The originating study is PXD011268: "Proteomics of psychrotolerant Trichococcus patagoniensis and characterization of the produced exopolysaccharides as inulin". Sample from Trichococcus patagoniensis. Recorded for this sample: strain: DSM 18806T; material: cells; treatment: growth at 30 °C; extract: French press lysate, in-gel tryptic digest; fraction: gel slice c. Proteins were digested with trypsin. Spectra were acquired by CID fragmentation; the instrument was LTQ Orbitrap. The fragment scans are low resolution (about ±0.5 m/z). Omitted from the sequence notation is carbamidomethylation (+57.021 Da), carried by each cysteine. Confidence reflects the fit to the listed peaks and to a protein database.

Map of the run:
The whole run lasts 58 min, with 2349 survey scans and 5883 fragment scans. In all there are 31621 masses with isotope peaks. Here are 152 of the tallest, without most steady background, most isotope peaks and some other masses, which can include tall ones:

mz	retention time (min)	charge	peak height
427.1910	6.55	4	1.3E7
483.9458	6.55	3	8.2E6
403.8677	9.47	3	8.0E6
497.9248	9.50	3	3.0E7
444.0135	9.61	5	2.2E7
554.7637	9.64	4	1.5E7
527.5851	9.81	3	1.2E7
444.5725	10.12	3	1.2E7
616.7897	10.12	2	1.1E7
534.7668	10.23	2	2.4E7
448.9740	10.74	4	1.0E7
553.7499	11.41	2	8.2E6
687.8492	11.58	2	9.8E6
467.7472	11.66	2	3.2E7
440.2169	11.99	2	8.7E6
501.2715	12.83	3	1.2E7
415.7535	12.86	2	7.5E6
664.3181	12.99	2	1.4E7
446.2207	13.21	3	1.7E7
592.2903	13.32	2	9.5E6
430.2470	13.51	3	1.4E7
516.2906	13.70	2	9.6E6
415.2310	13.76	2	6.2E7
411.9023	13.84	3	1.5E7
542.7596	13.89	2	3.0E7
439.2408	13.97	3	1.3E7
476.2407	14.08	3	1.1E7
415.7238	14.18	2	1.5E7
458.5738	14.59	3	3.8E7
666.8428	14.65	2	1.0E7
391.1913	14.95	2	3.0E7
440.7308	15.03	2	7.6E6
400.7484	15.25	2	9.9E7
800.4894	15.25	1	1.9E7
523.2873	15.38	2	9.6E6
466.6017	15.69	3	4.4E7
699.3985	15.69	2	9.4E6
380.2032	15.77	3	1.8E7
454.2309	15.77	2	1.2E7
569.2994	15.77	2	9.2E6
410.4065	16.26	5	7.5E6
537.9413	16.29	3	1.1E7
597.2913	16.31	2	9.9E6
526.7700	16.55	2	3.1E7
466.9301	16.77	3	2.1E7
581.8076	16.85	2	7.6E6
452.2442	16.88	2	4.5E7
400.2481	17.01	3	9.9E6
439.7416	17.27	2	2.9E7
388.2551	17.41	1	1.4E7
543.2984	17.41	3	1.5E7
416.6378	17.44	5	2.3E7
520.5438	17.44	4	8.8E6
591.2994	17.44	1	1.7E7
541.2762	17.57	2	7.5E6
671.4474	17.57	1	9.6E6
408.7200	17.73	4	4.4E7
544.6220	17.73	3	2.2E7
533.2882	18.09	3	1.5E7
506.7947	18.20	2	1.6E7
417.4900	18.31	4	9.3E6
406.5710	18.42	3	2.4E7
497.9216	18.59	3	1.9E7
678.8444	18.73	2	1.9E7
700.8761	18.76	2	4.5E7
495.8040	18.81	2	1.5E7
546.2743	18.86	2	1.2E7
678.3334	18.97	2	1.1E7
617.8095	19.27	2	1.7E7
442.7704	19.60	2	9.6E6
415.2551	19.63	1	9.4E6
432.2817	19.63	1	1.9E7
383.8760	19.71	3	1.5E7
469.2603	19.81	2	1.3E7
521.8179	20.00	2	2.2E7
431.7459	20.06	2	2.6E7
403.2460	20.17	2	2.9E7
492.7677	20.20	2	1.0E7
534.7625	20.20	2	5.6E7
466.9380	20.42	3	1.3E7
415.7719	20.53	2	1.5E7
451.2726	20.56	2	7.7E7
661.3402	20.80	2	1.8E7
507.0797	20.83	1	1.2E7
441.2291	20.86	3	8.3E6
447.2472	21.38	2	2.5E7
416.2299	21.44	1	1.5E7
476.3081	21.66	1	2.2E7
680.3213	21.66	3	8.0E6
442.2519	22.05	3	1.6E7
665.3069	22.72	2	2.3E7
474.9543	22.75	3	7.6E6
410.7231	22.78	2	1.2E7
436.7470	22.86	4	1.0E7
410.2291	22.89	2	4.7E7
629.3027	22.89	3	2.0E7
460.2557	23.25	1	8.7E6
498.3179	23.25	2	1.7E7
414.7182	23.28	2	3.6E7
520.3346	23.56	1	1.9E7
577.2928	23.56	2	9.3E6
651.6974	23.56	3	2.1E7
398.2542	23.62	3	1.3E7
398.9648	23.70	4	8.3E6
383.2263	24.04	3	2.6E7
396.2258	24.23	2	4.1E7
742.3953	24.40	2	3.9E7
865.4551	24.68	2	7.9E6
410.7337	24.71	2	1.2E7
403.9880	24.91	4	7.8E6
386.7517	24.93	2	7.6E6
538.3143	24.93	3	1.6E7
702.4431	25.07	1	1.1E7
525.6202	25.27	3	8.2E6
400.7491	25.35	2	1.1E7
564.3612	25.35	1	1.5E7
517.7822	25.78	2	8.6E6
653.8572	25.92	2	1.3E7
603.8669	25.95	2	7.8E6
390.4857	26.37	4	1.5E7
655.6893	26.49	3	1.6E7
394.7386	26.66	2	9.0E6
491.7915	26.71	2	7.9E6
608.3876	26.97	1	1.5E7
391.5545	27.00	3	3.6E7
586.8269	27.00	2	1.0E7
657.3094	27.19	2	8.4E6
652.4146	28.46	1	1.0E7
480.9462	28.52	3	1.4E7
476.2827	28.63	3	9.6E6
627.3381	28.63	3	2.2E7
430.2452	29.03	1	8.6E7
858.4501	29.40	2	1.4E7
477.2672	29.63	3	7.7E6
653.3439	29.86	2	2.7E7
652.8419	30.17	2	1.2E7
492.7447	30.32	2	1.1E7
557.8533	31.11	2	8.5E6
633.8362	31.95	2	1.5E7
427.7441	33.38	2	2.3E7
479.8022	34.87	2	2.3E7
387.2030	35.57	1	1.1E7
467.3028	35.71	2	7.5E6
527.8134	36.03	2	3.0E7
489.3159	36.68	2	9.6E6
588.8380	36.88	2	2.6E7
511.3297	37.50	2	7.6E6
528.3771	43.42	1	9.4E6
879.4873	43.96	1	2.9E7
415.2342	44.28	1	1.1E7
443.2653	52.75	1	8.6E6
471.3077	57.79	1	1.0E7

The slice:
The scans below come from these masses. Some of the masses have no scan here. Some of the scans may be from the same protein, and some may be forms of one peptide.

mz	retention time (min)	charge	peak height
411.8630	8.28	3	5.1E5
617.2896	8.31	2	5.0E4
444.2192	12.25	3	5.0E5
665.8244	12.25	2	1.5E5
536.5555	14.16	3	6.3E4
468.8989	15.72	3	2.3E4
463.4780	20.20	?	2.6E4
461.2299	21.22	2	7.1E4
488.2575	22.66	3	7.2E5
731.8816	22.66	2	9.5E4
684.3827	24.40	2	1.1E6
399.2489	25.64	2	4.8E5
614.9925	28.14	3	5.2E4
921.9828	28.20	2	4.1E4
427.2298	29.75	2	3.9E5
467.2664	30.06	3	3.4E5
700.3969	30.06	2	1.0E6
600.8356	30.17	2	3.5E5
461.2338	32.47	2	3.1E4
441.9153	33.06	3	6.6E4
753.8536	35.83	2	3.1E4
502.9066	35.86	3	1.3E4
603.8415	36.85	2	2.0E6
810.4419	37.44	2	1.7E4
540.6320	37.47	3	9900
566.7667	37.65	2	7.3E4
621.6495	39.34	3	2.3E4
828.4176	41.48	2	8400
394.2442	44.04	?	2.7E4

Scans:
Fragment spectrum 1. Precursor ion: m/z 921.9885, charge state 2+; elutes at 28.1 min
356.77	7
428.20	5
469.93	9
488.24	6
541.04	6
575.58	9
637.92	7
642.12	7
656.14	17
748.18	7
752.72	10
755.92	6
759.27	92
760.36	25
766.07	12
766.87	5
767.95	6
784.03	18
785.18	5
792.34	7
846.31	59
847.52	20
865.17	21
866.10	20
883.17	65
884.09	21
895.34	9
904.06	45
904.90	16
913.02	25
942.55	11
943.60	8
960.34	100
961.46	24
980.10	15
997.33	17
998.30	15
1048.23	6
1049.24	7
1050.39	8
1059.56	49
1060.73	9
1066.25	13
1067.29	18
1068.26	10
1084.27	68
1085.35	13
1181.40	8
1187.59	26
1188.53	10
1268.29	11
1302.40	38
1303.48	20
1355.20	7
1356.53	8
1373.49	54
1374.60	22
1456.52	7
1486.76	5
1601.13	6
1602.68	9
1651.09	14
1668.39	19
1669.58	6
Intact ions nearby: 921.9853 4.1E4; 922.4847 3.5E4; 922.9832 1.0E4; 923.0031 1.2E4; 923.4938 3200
Suggested sequence: LQDIADQVNSPSSTVLR
Assignment confidence: 99%
Peak annotations:
m/z 356.77: b3
m/z 469.93: b4
m/z 488.24: y4
m/z 541.04: b5
m/z 656.14: b6
m/z 759.27: y7
m/z 760.36: y7 M+1
m/z 766.07: b7-H2O
m/z 766.87: b7-H2O M+1
m/z 784.03: b7
m/z 785.18: b7 M+1
m/z 792.34: y15-H2O 2+
m/z 846.31: y8
m/z 865.17: b8-H2O or y16 2+
m/z 883.17: b8
m/z 884.09: b8 M+1
m/z 913.02: p-H2O 2+
m/z 960.34: y9
m/z 961.46: y9 M+1
m/z 997.33: b9
m/z 1059.56: y10
m/z 1060.73: y10 M+1
m/z 1066.25: b10-H2O
m/z 1067.29: b10-NH3
m/z 1068.26: b10-NH3 M+1
m/z 1084.27: b10
m/z 1085.35: b10 M+1
m/z 1181.40: b11
m/z 1187.59: y11
m/z 1188.53: y11 M+1
m/z 1268.29: b12
m/z 1302.40: y12
m/z 1303.48: y12 M+1
m/z 1356.53: y13-NH3
m/z 1373.49: y13
m/z 1374.60: y13 M+1
m/z 1456.52: b14
m/z 1486.76: y14

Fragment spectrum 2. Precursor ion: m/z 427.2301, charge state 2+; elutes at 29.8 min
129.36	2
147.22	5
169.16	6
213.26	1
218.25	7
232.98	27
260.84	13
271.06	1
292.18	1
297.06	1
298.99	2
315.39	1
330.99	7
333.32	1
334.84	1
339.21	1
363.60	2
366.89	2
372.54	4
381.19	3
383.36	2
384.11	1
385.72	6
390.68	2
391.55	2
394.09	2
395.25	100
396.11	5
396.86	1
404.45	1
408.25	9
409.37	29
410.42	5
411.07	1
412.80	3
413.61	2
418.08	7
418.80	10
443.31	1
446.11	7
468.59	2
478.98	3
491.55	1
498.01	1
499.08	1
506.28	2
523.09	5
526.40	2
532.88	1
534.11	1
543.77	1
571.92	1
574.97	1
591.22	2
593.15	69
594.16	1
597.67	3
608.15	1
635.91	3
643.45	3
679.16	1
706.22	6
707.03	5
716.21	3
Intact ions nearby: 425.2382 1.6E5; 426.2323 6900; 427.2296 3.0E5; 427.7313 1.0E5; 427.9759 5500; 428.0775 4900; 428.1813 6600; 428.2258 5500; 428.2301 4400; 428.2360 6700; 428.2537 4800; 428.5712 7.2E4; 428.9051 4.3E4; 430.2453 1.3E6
Suggested sequence: M(+15.99)IFDLAK
Assignment confidence: 99%
Peak annotations:
m/z 232.98: a2
m/z 260.84: b2
m/z 330.99: y3
m/z 408.25: b3
m/z 418.08: p-H2O 2+
m/z 446.11: y4
m/z 523.09: b4
m/z 593.15: y5
m/z 594.16: y5 M+1
m/z 706.22: y6

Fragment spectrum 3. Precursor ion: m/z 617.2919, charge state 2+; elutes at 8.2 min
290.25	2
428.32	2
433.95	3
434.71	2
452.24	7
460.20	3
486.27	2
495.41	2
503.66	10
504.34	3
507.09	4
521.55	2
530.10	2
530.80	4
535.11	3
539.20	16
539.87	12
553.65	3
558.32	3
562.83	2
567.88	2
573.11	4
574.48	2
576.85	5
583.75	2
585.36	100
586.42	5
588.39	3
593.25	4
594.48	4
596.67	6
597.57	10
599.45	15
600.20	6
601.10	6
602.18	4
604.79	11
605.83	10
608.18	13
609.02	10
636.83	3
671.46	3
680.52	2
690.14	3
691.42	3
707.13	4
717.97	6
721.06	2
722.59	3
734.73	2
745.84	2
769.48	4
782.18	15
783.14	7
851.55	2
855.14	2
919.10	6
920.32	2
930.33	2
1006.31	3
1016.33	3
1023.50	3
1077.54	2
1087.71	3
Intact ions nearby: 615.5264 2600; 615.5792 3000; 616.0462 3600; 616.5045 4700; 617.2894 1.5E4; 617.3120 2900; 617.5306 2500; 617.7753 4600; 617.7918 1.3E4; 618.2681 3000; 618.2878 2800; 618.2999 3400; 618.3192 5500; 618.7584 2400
Suggested sequence: GVASHGM(+15.99)ICSAK
Assignment confidence: 99%
Peak annotations:
m/z 452.24: b5
m/z 503.66: y9 2+
m/z 539.20: y10 2+
m/z 608.18: p-H2O 2+
m/z 769.48: b8
m/z 782.18: y7
m/z 783.14: y7 M+1
m/z 1006.31: y9
m/z 1016.33: b10
m/z 1077.54: y10

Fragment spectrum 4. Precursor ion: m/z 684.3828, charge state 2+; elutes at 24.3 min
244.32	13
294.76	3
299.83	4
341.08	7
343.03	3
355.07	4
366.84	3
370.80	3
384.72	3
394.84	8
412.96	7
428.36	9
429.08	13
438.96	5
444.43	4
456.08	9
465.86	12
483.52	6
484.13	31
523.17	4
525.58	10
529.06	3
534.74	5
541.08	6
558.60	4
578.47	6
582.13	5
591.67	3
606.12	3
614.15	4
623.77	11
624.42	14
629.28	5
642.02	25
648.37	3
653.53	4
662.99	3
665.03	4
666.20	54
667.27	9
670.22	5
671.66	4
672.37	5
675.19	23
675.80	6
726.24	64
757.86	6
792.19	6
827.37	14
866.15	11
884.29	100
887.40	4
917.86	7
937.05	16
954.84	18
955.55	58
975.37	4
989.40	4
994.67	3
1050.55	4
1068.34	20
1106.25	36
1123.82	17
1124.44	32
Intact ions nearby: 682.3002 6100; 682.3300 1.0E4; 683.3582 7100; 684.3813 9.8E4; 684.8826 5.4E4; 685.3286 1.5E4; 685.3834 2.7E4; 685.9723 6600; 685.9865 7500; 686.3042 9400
Suggested sequence: EGLIAGTPAGSAVPK
Assignment confidence: 99%
Peak annotations:
m/z 244.32: y2
m/z 343.03: y3
m/z 412.96: b4
m/z 456.08: a5
m/z 484.13: b5
m/z 523.17: b6-H2O
m/z 534.74: y12 2+
m/z 629.28: y7
m/z 642.02: b7
m/z 675.19: p-H2O 2+
m/z 726.24: y8
m/z 792.19: b9-H2O
m/z 827.37: y9
m/z 884.29: y10
m/z 955.55: y11
m/z 1050.55: y12-H2O
m/z 1068.34: y12
m/z 1124.44: b13

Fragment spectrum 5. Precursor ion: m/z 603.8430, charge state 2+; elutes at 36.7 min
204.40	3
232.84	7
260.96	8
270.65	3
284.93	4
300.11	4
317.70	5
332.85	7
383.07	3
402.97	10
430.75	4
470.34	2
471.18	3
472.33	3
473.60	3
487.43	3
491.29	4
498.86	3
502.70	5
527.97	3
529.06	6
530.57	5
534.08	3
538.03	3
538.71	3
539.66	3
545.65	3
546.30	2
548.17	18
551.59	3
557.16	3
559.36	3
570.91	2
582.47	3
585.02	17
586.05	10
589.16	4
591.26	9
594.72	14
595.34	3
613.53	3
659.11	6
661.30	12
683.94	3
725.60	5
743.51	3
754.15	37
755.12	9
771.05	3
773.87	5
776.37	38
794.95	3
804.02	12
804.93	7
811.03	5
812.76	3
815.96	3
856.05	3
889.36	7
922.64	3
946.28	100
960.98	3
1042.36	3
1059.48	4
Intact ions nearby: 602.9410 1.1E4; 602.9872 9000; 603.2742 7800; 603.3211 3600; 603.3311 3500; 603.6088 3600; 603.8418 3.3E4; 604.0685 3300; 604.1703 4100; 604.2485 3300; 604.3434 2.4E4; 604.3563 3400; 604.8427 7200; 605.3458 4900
Suggested sequence: FIGIDLGGTSVK
Assignment confidence: 99%
Peak annotations:
m/z 260.96: b2
m/z 300.11: b3-H2O
m/z 402.97: a4
m/z 491.29: y5
m/z 546.30: b5
m/z 548.17: y6
m/z 594.72: p-H2O 2+
m/z 659.11: b6
m/z 661.30: y7
m/z 776.37: y8
m/z 889.36: y9
m/z 946.28: y10
m/z 1059.48: y11

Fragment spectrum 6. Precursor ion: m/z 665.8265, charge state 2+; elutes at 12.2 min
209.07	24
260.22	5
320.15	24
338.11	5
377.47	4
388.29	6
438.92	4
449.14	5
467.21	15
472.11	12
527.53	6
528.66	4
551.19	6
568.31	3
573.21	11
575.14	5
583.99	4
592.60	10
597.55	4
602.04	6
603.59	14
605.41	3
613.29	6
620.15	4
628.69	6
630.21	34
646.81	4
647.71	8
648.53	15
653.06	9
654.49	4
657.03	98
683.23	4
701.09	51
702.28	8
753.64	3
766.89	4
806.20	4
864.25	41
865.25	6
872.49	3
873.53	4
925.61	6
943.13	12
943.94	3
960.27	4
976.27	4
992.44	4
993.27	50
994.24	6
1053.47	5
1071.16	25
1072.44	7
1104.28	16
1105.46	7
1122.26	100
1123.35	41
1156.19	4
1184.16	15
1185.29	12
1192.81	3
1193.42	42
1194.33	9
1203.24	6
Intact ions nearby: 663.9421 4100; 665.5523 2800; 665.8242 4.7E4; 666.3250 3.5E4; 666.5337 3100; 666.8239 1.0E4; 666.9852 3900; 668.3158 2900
Suggested sequence: HAEEYAGNAQLK
Assignment confidence: 99%
Peak annotations:
m/z 209.07: b2
m/z 320.15: b3-H2O
m/z 338.11: b3
m/z 438.92: a4
m/z 449.14: b4-H2O
m/z 467.21: b4
m/z 472.11: b9 2+
m/z 573.21: y5
m/z 592.60: b11 2+
m/z 602.04: a5
m/z 630.21: y6
m/z 657.03: p-H2O 2+
m/z 701.09: y7 or b6
m/z 864.25: y8
m/z 865.25: y8 M+1
m/z 943.13: b9
m/z 943.94: b9 M+1
m/z 976.27: y9-NH3
m/z 993.27: y9
m/z 994.24: y9 M+1
m/z 1071.16: b10
m/z 1104.28: y10-H2O
m/z 1122.26: y10
m/z 1123.35: y10 M+1
m/z 1184.16: b11
m/z 1185.29: b11 M+1
m/z 1193.42: y11
m/z 1194.33: y11 M+1

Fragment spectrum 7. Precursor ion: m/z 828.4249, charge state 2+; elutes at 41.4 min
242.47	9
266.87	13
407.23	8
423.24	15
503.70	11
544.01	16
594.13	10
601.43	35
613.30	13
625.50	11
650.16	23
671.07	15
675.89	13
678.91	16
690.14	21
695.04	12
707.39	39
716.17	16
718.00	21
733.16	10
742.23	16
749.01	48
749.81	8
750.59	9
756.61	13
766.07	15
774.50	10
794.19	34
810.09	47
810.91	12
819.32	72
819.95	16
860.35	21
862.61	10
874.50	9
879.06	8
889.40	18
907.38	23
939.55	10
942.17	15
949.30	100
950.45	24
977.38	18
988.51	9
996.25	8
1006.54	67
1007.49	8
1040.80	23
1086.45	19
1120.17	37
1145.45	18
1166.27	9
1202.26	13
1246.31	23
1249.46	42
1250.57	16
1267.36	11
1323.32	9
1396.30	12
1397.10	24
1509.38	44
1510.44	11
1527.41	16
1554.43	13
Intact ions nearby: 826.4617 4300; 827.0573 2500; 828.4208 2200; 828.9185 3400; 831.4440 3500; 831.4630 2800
Suggested sequence: (-17.03)-QITEDHSLVNEFIK
Assignment confidence: 99%
Peak annotations:
m/z 407.23: y3
m/z 544.01: y9 2+
m/z 601.43: y10 2+
m/z 650.16: y5
m/z 690.14: b6-NH3
m/z 707.39: b6 or y12-H2O 2+
m/z 716.17: y12 2+
m/z 749.01: y6
m/z 794.19: b7
m/z 819.32: p-H2O 2+
m/z 862.61: y7
m/z 889.40: b8-H2O
m/z 907.38: b8
m/z 949.30: y8
m/z 950.45: y8 M+1
m/z 1006.54: b9
m/z 1007.49: b9 M+1
m/z 1086.45: y9
m/z 1120.17: b10
m/z 1249.46: b11
m/z 1250.57: b11 M+1
m/z 1509.38: b13
m/z 1510.44: b13 M+1

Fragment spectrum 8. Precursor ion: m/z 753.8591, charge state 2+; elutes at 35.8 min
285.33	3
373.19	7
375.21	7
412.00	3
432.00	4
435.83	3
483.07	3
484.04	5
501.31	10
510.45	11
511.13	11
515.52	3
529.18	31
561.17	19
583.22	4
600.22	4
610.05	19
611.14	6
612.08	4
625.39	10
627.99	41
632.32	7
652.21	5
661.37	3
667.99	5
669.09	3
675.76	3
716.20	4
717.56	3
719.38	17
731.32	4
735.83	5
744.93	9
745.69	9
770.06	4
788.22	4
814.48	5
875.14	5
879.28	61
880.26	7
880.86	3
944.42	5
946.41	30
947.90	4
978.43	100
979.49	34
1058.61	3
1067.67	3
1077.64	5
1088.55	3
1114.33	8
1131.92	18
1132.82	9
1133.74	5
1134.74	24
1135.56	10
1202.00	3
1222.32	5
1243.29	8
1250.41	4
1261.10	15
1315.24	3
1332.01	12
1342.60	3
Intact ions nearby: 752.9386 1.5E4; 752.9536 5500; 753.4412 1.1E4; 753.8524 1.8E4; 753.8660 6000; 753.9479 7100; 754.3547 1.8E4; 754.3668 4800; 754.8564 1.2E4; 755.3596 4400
Suggested sequence: SGLDGVVCSAWEAR
Assignment confidence: 99%
Peak annotations:
m/z 373.19: b4
m/z 375.21: y3
m/z 501.31: a6
m/z 511.13: b6-H2O
m/z 529.18: b6
m/z 561.17: y4
m/z 625.39: y11 2+
m/z 632.32: y5
m/z 719.38: y6
m/z 744.93: p-H2O 2+
m/z 745.69: p-NH3 2+
m/z 788.22: b8
m/z 879.28: y7
m/z 880.26: y7 M+1
m/z 946.41: b10
m/z 978.43: y8
m/z 979.49: y8 M+1
m/z 1077.64: y9
m/z 1114.33: b11-H2O
m/z 1134.74: y10
m/z 1135.56: y10 M+1

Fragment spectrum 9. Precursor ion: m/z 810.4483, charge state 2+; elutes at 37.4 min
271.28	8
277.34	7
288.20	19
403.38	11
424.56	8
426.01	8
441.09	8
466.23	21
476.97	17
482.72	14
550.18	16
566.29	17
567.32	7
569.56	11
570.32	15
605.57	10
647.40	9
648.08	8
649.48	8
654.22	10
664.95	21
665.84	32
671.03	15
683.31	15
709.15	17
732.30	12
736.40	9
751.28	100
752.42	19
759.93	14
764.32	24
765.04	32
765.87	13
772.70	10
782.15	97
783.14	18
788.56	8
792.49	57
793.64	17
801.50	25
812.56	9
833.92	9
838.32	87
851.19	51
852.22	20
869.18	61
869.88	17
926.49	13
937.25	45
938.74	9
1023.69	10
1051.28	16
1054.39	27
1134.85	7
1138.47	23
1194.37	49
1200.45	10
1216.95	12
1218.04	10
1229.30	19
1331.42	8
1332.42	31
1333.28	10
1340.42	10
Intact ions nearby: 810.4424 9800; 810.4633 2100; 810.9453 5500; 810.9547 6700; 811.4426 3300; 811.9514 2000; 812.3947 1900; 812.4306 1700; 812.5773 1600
Suggested sequence: LAQLGSLVSGQYDIR
Assignment confidence: 99%
Peak annotations:
m/z 288.20: y2
m/z 426.01: b4
m/z 466.23: b5-NH3
m/z 566.29: y4
m/z 567.32: y4 M+1
m/z 570.32: b6
m/z 654.22: y12 2+
m/z 683.31: b7
m/z 751.28: y6
m/z 752.42: y6 M+1
m/z 764.32: b8-H2O
m/z 782.15: b8
m/z 783.14: b8 M+1
m/z 801.50: p-H2O 2+
m/z 838.32: y7
m/z 851.19: b9-H2O
m/z 852.22: b9-H2O M+1
m/z 869.18: b9
m/z 926.49: b10
m/z 937.25: y8
m/z 1054.39: b11
m/z 1194.37: y11
m/z 1200.45: b12-NH3
m/z 1332.42: b13
m/z 1333.28: b13 M+1

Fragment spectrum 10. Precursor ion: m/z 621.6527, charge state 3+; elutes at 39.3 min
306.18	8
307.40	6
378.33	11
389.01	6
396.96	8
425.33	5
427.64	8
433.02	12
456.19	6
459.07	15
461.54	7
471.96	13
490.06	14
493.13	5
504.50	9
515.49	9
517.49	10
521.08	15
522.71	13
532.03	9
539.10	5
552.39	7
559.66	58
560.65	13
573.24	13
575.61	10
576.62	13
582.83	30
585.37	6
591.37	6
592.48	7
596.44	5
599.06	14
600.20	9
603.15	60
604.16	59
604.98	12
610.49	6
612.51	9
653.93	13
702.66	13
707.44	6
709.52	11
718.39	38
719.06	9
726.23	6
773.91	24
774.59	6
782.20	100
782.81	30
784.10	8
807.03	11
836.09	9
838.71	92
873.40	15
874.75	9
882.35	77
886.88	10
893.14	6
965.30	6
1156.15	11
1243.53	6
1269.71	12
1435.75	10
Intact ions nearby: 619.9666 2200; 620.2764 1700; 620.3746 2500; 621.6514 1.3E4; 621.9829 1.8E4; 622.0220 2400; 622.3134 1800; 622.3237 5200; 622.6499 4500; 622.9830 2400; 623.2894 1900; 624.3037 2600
Suggested sequence: VSLQESVLHYADLTCK
Assignment confidence: 99%
Peak annotations:
m/z 504.50: y8 2+
m/z 521.08: y4
m/z 559.66: y14 3+
m/z 610.49: y10 2+
m/z 653.93: y11 2+
m/z 707.44: y6
m/z 709.52: y12-H2O 2+
m/z 718.39: y12 2+
m/z 726.23: b7-NH3
m/z 782.20: y13 2+
m/z 838.71: y14 2+
m/z 873.40: y15-H2O 2+
m/z 882.35: y15 2+
m/z 1435.75: y12

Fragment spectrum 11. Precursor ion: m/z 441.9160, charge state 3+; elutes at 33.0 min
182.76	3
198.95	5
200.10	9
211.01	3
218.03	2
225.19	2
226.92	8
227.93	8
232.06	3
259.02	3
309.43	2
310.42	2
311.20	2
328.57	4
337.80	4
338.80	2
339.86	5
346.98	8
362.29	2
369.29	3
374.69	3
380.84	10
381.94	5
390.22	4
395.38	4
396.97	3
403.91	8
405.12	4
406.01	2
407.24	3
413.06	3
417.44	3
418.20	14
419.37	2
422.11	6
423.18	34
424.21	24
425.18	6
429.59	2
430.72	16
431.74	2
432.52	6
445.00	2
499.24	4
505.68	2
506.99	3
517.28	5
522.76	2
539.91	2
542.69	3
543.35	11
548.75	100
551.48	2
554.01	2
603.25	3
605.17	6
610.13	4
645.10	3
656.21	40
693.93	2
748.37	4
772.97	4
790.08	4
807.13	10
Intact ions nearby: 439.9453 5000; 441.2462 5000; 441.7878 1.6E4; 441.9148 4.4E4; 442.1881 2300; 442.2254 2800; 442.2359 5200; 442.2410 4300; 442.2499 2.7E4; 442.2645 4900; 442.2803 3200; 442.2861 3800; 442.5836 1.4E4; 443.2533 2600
Suggested sequence: NLVHDDLVALSK
Assignment confidence: 99%
Peak annotations:
m/z 200.10: a2
m/z 227.93: b2
m/z 346.98: y3
m/z 418.20: y4
m/z 419.37: y4 M+1
m/z 430.72: y8 2+
m/z 517.28: y5
m/z 548.75: y10 2+
m/z 807.13: b7

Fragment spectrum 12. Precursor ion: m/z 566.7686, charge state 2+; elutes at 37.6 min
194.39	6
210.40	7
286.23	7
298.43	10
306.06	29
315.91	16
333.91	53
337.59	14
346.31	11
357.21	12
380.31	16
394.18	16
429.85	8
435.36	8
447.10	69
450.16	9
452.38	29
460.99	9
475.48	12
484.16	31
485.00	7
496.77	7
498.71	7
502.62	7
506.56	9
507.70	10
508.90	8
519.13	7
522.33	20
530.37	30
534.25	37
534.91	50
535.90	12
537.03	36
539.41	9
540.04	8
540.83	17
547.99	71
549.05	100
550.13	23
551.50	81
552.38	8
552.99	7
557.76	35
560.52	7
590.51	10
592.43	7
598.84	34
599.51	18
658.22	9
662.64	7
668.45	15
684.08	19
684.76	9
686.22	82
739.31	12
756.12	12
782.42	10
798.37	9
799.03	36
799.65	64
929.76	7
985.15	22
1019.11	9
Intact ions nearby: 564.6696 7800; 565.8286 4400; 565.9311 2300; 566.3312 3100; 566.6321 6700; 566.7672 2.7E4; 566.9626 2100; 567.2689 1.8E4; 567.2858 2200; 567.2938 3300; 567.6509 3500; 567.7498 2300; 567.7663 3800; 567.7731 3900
Suggested sequence: M(+15.99)WLSFYNR
Assignment confidence: 99%
Peak annotations:
m/z 306.06: a2
m/z 315.91: b2-H2O
m/z 333.91: b2
m/z 447.10: b3
m/z 452.38: y3
m/z 534.25: b4
m/z 557.76: p-H2O 2+
m/z 686.22: y5
m/z 799.65: y6
m/z 985.15: y7

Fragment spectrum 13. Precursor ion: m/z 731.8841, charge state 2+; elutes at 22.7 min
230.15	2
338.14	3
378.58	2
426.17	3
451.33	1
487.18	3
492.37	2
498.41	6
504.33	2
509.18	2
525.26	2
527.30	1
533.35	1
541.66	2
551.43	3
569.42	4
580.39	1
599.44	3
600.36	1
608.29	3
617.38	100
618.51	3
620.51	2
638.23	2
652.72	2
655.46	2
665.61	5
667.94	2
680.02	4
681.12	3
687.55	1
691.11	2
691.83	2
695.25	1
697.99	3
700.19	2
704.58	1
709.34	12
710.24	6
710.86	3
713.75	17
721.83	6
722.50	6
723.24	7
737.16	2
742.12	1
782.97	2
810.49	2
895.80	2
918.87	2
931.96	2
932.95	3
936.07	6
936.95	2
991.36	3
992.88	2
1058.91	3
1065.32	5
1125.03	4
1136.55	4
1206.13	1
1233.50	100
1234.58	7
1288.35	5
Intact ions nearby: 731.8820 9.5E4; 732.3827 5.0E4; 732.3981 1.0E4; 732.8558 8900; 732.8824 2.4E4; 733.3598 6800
Suggested sequence: TKPAEQVEELYR
Assignment confidence: 99%
Peak annotations:
m/z 230.15: b2
m/z 338.14: y2
m/z 509.18: b5-H2O
m/z 617.38: y10 2+
m/z 709.34: y5
m/z 710.24: y5 M+1
m/z 737.16: b7-NH3
m/z 1065.32: y8
m/z 1136.55: y9
m/z 1233.50: y10
m/z 1234.58: y10 M+1
m/z 1288.35: b11

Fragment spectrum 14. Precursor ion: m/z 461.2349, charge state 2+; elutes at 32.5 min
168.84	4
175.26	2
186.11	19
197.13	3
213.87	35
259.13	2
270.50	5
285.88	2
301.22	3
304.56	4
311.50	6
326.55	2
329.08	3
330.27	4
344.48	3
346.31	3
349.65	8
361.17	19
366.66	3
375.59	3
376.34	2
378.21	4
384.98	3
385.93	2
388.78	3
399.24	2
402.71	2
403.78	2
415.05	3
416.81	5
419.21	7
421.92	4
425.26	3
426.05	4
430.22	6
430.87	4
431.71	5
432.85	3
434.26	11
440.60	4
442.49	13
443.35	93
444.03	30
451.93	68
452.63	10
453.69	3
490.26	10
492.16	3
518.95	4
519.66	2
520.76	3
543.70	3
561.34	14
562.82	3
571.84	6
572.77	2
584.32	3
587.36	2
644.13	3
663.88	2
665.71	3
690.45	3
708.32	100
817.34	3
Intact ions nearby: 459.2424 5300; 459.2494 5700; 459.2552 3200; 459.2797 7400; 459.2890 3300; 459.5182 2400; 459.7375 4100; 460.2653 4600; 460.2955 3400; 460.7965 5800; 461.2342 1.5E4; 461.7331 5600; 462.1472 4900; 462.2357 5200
Suggested sequence: NVFAWER
Assignment confidence: 99%
Peak annotations:
m/z 175.26: y1
m/z 186.11: a2
m/z 197.13: b2-NH3
m/z 361.17: b3
m/z 451.93: p-H2O 2+
m/z 490.26: y3
m/z 561.34: y4
m/z 708.32: y5

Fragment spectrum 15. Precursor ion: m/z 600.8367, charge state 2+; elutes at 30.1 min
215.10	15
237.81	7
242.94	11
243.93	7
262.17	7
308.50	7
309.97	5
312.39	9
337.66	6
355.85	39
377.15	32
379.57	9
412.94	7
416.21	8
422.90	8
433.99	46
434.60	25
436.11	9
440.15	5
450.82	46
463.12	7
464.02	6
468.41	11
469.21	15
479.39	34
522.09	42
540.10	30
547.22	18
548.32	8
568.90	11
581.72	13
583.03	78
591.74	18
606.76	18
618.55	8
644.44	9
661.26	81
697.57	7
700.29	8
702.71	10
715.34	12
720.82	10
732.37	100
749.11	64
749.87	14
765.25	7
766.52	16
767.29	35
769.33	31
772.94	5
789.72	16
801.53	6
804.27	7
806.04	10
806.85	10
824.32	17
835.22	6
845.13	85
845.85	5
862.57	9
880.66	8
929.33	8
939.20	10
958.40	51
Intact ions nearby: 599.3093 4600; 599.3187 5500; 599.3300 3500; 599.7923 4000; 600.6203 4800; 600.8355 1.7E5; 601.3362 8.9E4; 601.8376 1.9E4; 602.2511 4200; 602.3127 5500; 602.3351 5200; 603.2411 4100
Suggested sequence: EIIIANIGDSR
Assignment confidence: 99%
Peak annotations:
m/z 215.10: a2
m/z 242.94: b2
m/z 262.17: y2
m/z 355.85: b3
m/z 377.15: y3
m/z 433.99: y4
m/z 469.21: b4
m/z 540.10: b5
m/z 547.22: y5
m/z 548.32: y5 M+1
m/z 591.74: p-H2O 2+
m/z 661.26: y6
m/z 732.37: y7
m/z 767.29: b7
m/z 824.32: b8
m/z 845.13: y8
m/z 939.20: b9
m/z 958.40: y9

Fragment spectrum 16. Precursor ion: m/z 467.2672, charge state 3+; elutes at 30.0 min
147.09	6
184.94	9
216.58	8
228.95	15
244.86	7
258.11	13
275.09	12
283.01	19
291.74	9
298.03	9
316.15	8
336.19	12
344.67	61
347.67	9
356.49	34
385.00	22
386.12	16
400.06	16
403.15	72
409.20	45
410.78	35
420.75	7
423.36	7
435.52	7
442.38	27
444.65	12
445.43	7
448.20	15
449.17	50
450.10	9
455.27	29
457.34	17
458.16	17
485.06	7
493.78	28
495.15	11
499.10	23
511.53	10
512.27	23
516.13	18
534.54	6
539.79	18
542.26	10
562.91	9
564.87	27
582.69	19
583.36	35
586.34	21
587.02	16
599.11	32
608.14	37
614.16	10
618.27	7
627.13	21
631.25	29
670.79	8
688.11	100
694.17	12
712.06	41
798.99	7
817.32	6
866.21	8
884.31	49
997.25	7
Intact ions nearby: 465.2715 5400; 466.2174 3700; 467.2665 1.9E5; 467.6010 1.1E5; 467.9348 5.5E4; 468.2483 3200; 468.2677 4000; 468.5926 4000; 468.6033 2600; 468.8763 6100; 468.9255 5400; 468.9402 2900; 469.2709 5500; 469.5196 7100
Suggested sequence: LAILTAEGDIQQK
Assignment confidence: 99%
Peak annotations:
m/z 147.09: y1
m/z 184.94: b2
m/z 258.11: y2-NH3
m/z 275.09: y2
m/z 298.03: b3
m/z 316.15: y5 2+
m/z 344.67: y6 2+
m/z 347.67: b7-H2O 2+
m/z 356.49: b7 2+
m/z 385.00: b8 2+ or y3-H2O
m/z 403.15: y3
m/z 409.20: y7 2+
m/z 444.65: y8 2+
m/z 495.15: y9 2+
m/z 499.10: b10 2+ or y4-NH3
m/z 512.27: b5
m/z 516.13: y4
m/z 583.36: b6
m/z 608.14: y11 2+
m/z 614.16: y5-NH3
m/z 618.27: b12-H2O 2+
m/z 627.13: b12 2+
m/z 631.25: y5
m/z 688.11: y6
m/z 817.32: y7
m/z 884.31: b9
m/z 997.25: b10

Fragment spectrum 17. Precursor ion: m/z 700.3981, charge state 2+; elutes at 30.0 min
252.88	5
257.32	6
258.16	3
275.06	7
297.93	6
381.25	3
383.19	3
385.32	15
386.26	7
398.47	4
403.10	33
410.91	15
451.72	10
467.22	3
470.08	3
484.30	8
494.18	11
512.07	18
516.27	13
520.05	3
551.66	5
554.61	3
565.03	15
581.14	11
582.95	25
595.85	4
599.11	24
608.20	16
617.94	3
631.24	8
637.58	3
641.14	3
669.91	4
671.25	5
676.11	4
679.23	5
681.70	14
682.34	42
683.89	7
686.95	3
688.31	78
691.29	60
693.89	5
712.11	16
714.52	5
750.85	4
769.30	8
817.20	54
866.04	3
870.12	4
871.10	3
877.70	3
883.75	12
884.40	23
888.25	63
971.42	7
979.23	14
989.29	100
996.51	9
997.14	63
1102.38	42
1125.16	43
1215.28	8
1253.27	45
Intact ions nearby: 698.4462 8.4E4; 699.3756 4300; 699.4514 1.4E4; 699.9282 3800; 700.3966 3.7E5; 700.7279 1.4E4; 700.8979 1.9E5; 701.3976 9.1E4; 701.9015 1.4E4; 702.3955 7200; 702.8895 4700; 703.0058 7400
The same neutral mass as scan 16, in a different charge state and at about the same time. Shared peaks include scan 16's b10, y2, y3, y4, y5, y6, y7 and y11 2+.
Suggested sequence: LAILTAEGDIQQK
Assignment confidence: 99%
Peak annotations:
m/z 275.06: y2
m/z 297.93: b3
m/z 383.19: a4
m/z 403.10: y3
m/z 410.91: b4
m/z 484.30: a5
m/z 494.18: b5-H2O
m/z 512.07: b5
m/z 516.27: y4
m/z 551.66: y10 2+
m/z 565.03: b6-H2O
m/z 582.95: b6
m/z 599.11: y11-H2O 2+
m/z 608.20: y11 2+
m/z 631.24: y5
m/z 671.25: y6-NH3
m/z 688.31: y6
m/z 691.29: p-H2O 2+
m/z 712.11: b7
m/z 769.30: b8
m/z 817.20: y7
m/z 870.12: y8-H2O
m/z 884.40: b9
m/z 888.25: y8
m/z 971.42: y9-H2O
m/z 979.23: b10-H2O
m/z 989.29: y9
m/z 997.14: b10
m/z 1102.38: y10
m/z 1215.28: y11
m/z 1253.27: b12

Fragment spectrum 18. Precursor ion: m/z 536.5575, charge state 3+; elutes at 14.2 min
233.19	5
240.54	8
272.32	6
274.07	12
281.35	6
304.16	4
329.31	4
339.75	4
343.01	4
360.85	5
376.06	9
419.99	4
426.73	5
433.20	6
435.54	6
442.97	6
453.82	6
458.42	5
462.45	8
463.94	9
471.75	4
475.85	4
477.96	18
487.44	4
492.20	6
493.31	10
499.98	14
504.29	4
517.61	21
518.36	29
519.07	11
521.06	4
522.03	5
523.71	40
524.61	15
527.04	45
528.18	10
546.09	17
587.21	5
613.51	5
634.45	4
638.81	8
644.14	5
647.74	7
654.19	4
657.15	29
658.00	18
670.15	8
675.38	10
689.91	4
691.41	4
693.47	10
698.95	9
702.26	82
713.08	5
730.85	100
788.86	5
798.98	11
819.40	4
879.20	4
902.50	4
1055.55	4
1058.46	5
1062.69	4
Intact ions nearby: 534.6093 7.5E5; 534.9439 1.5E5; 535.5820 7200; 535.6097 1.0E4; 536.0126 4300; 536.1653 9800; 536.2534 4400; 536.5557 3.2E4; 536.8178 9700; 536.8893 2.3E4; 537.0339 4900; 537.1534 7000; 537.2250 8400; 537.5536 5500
Suggested sequence: FGGCM(+15.99)HINEPNCR
Assignment confidence: 99%
Peak annotations:
m/z 546.09: y4
m/z 657.15: y5-H2O
m/z 675.38: y5
m/z 693.47: y11-H2O 2+
m/z 702.26: y11 2+
m/z 730.85: y12 2+
m/z 819.40: b7
m/z 902.50: y7

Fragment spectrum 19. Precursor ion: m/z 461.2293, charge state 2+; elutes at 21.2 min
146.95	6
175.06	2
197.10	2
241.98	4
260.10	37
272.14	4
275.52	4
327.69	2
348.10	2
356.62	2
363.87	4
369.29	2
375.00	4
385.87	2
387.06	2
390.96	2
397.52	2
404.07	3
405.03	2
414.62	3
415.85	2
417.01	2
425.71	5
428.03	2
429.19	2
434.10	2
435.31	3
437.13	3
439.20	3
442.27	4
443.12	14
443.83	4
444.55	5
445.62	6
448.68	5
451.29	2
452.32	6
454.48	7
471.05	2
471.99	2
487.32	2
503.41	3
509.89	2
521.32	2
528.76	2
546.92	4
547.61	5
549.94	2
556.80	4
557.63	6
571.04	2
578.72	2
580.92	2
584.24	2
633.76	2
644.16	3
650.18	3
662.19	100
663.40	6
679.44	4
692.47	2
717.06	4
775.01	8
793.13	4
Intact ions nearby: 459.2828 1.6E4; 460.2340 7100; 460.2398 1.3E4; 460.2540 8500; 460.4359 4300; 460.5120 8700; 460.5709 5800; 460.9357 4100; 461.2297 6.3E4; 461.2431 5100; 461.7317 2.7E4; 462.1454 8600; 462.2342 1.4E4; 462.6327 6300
Suggested sequence: (-17.03)-QCFKDLK
Assignment confidence: 95%
Peak annotations:
m/z 146.95: y1
m/z 260.10: y2
m/z 375.00: y3
m/z 644.16: b5-H2O
m/z 650.18: y5
m/z 662.19: b5

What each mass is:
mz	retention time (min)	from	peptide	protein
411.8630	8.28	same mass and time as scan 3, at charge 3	GVASHGM(+15.99)ICSAK	tRNA-binding protein (A0A2T5IQW1)
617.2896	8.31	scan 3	GVASHGM(+15.99)ICSAK	tRNA-binding protein (A0A2T5IQW1)
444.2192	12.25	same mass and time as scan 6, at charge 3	HAEEYAGNAQLK	Glucokinase (A0A2T5ILJ1)
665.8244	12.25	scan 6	HAEEYAGNAQLK	Glucokinase (A0A2T5ILJ1)
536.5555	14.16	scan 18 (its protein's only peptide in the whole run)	FGGCM(+15.99)HINEPNCR	rsgA (rests on one peptide)
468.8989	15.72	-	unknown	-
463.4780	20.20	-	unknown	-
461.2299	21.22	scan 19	(-17.03)-QCFKDLK	Pyridoxal phosphate homeostasis protein (A0A2T5IR39)
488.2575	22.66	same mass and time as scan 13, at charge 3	TKPAEQVEELYR	Pyridoxal phosphate homeostasis protein (A0A2T5IR39)
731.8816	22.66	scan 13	TKPAEQVEELYR	Pyridoxal phosphate homeostasis protein (A0A2T5IR39)
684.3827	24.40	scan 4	EGLIAGTPAGSAVPK	pyrF
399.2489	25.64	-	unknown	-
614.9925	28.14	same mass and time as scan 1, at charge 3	LQDIADQVNSPSSTVLR	Glycerol operon regulatory protein (A0A2T5ICQ7)
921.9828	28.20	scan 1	LQDIADQVNSPSSTVLR	Glycerol operon regulatory protein (A0A2T5ICQ7)
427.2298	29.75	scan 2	M(+15.99)IFDLAK	Glucokinase (A0A2T5ILJ1)
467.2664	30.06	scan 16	LAILTAEGDIQQK	Glucokinase (A0A2T5ILJ1)
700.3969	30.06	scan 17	LAILTAEGDIQQK	Glucokinase (A0A2T5ILJ1)
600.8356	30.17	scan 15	EIIIANIGDSR	protein-serine/threonine phosphatase (A0A2T5IRH3)
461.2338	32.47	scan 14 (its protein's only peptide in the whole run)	NVFAWER	Uncharacterized protein (A0A2T5ICP6) (rests on one peptide)
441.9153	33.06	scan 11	NLVHDDLVALSK	Glycerol operon regulatory protein (A0A2T5ICQ7)
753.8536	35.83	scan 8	SGLDGVVCSAWEAR	pyrF
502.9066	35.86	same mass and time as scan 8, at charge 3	SGLDGVVCSAWEAR	pyrF
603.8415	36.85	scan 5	FIGIDLGGTSVK	Glucokinase (A0A2T5ILJ1)
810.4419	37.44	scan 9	LAQLGSLVSGQYDIR	Glycerol operon regulatory protein (A0A2T5ICQ7)
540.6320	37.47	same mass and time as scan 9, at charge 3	LAQLGSLVSGQYDIR	Glycerol operon regulatory protein (A0A2T5ICQ7)
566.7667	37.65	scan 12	M(+15.99)WLSFYNR	tRNA-binding protein (A0A2T5IQW1)
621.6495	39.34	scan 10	VSLQESVLHYADLTCK	pyrF
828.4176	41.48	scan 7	(-17.03)-QITEDHSLVNEFIK	protein-serine/threonine phosphatase (A0A2T5IRH3)
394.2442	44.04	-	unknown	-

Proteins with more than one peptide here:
- Scans 1, 9 and 11: 3 peptides of Glycerol operon regulatory protein (C8U37_12139, A0A2T5ICQ7). These scans cover residues 31-47 and 73-99 of its 258 residues.
- Scans 2, 5, 6, 16 and 17: 4 peptides of Glucokinase (C8U37_10717, A0A2T5ILJ1). These scans cover residues 5-29, 200-211 and 224-230 of its 322 residues.
- Scans 3 and 12: 2 peptides of tRNA-binding protein (C8U37_10147, A0A2T5IQW1). These scans cover residues 1-8 and 165-176 of its 204 residues.
- Scans 4, 8 and 10: 3 peptides of Orotidine 5'-phosphate decarboxylase (pyrF, A0A2T5IL24). These scans cover residues 100-114 and 137-166 of its 237 residues.
- Scans 7 and 15: 2 peptides of protein-serine/threonine phosphatase (C8U37_101262, A0A2T5IRH3). These scans cover residues 111-121 and 132-145 of its 255 residues.
- Scans 13 and 19: 2 peptides of Pyridoxal phosphate homeostasis protein (C8U37_101122, A0A2T5IR39). These scans cover residues 23-34 and 158-164 of its 214 residues.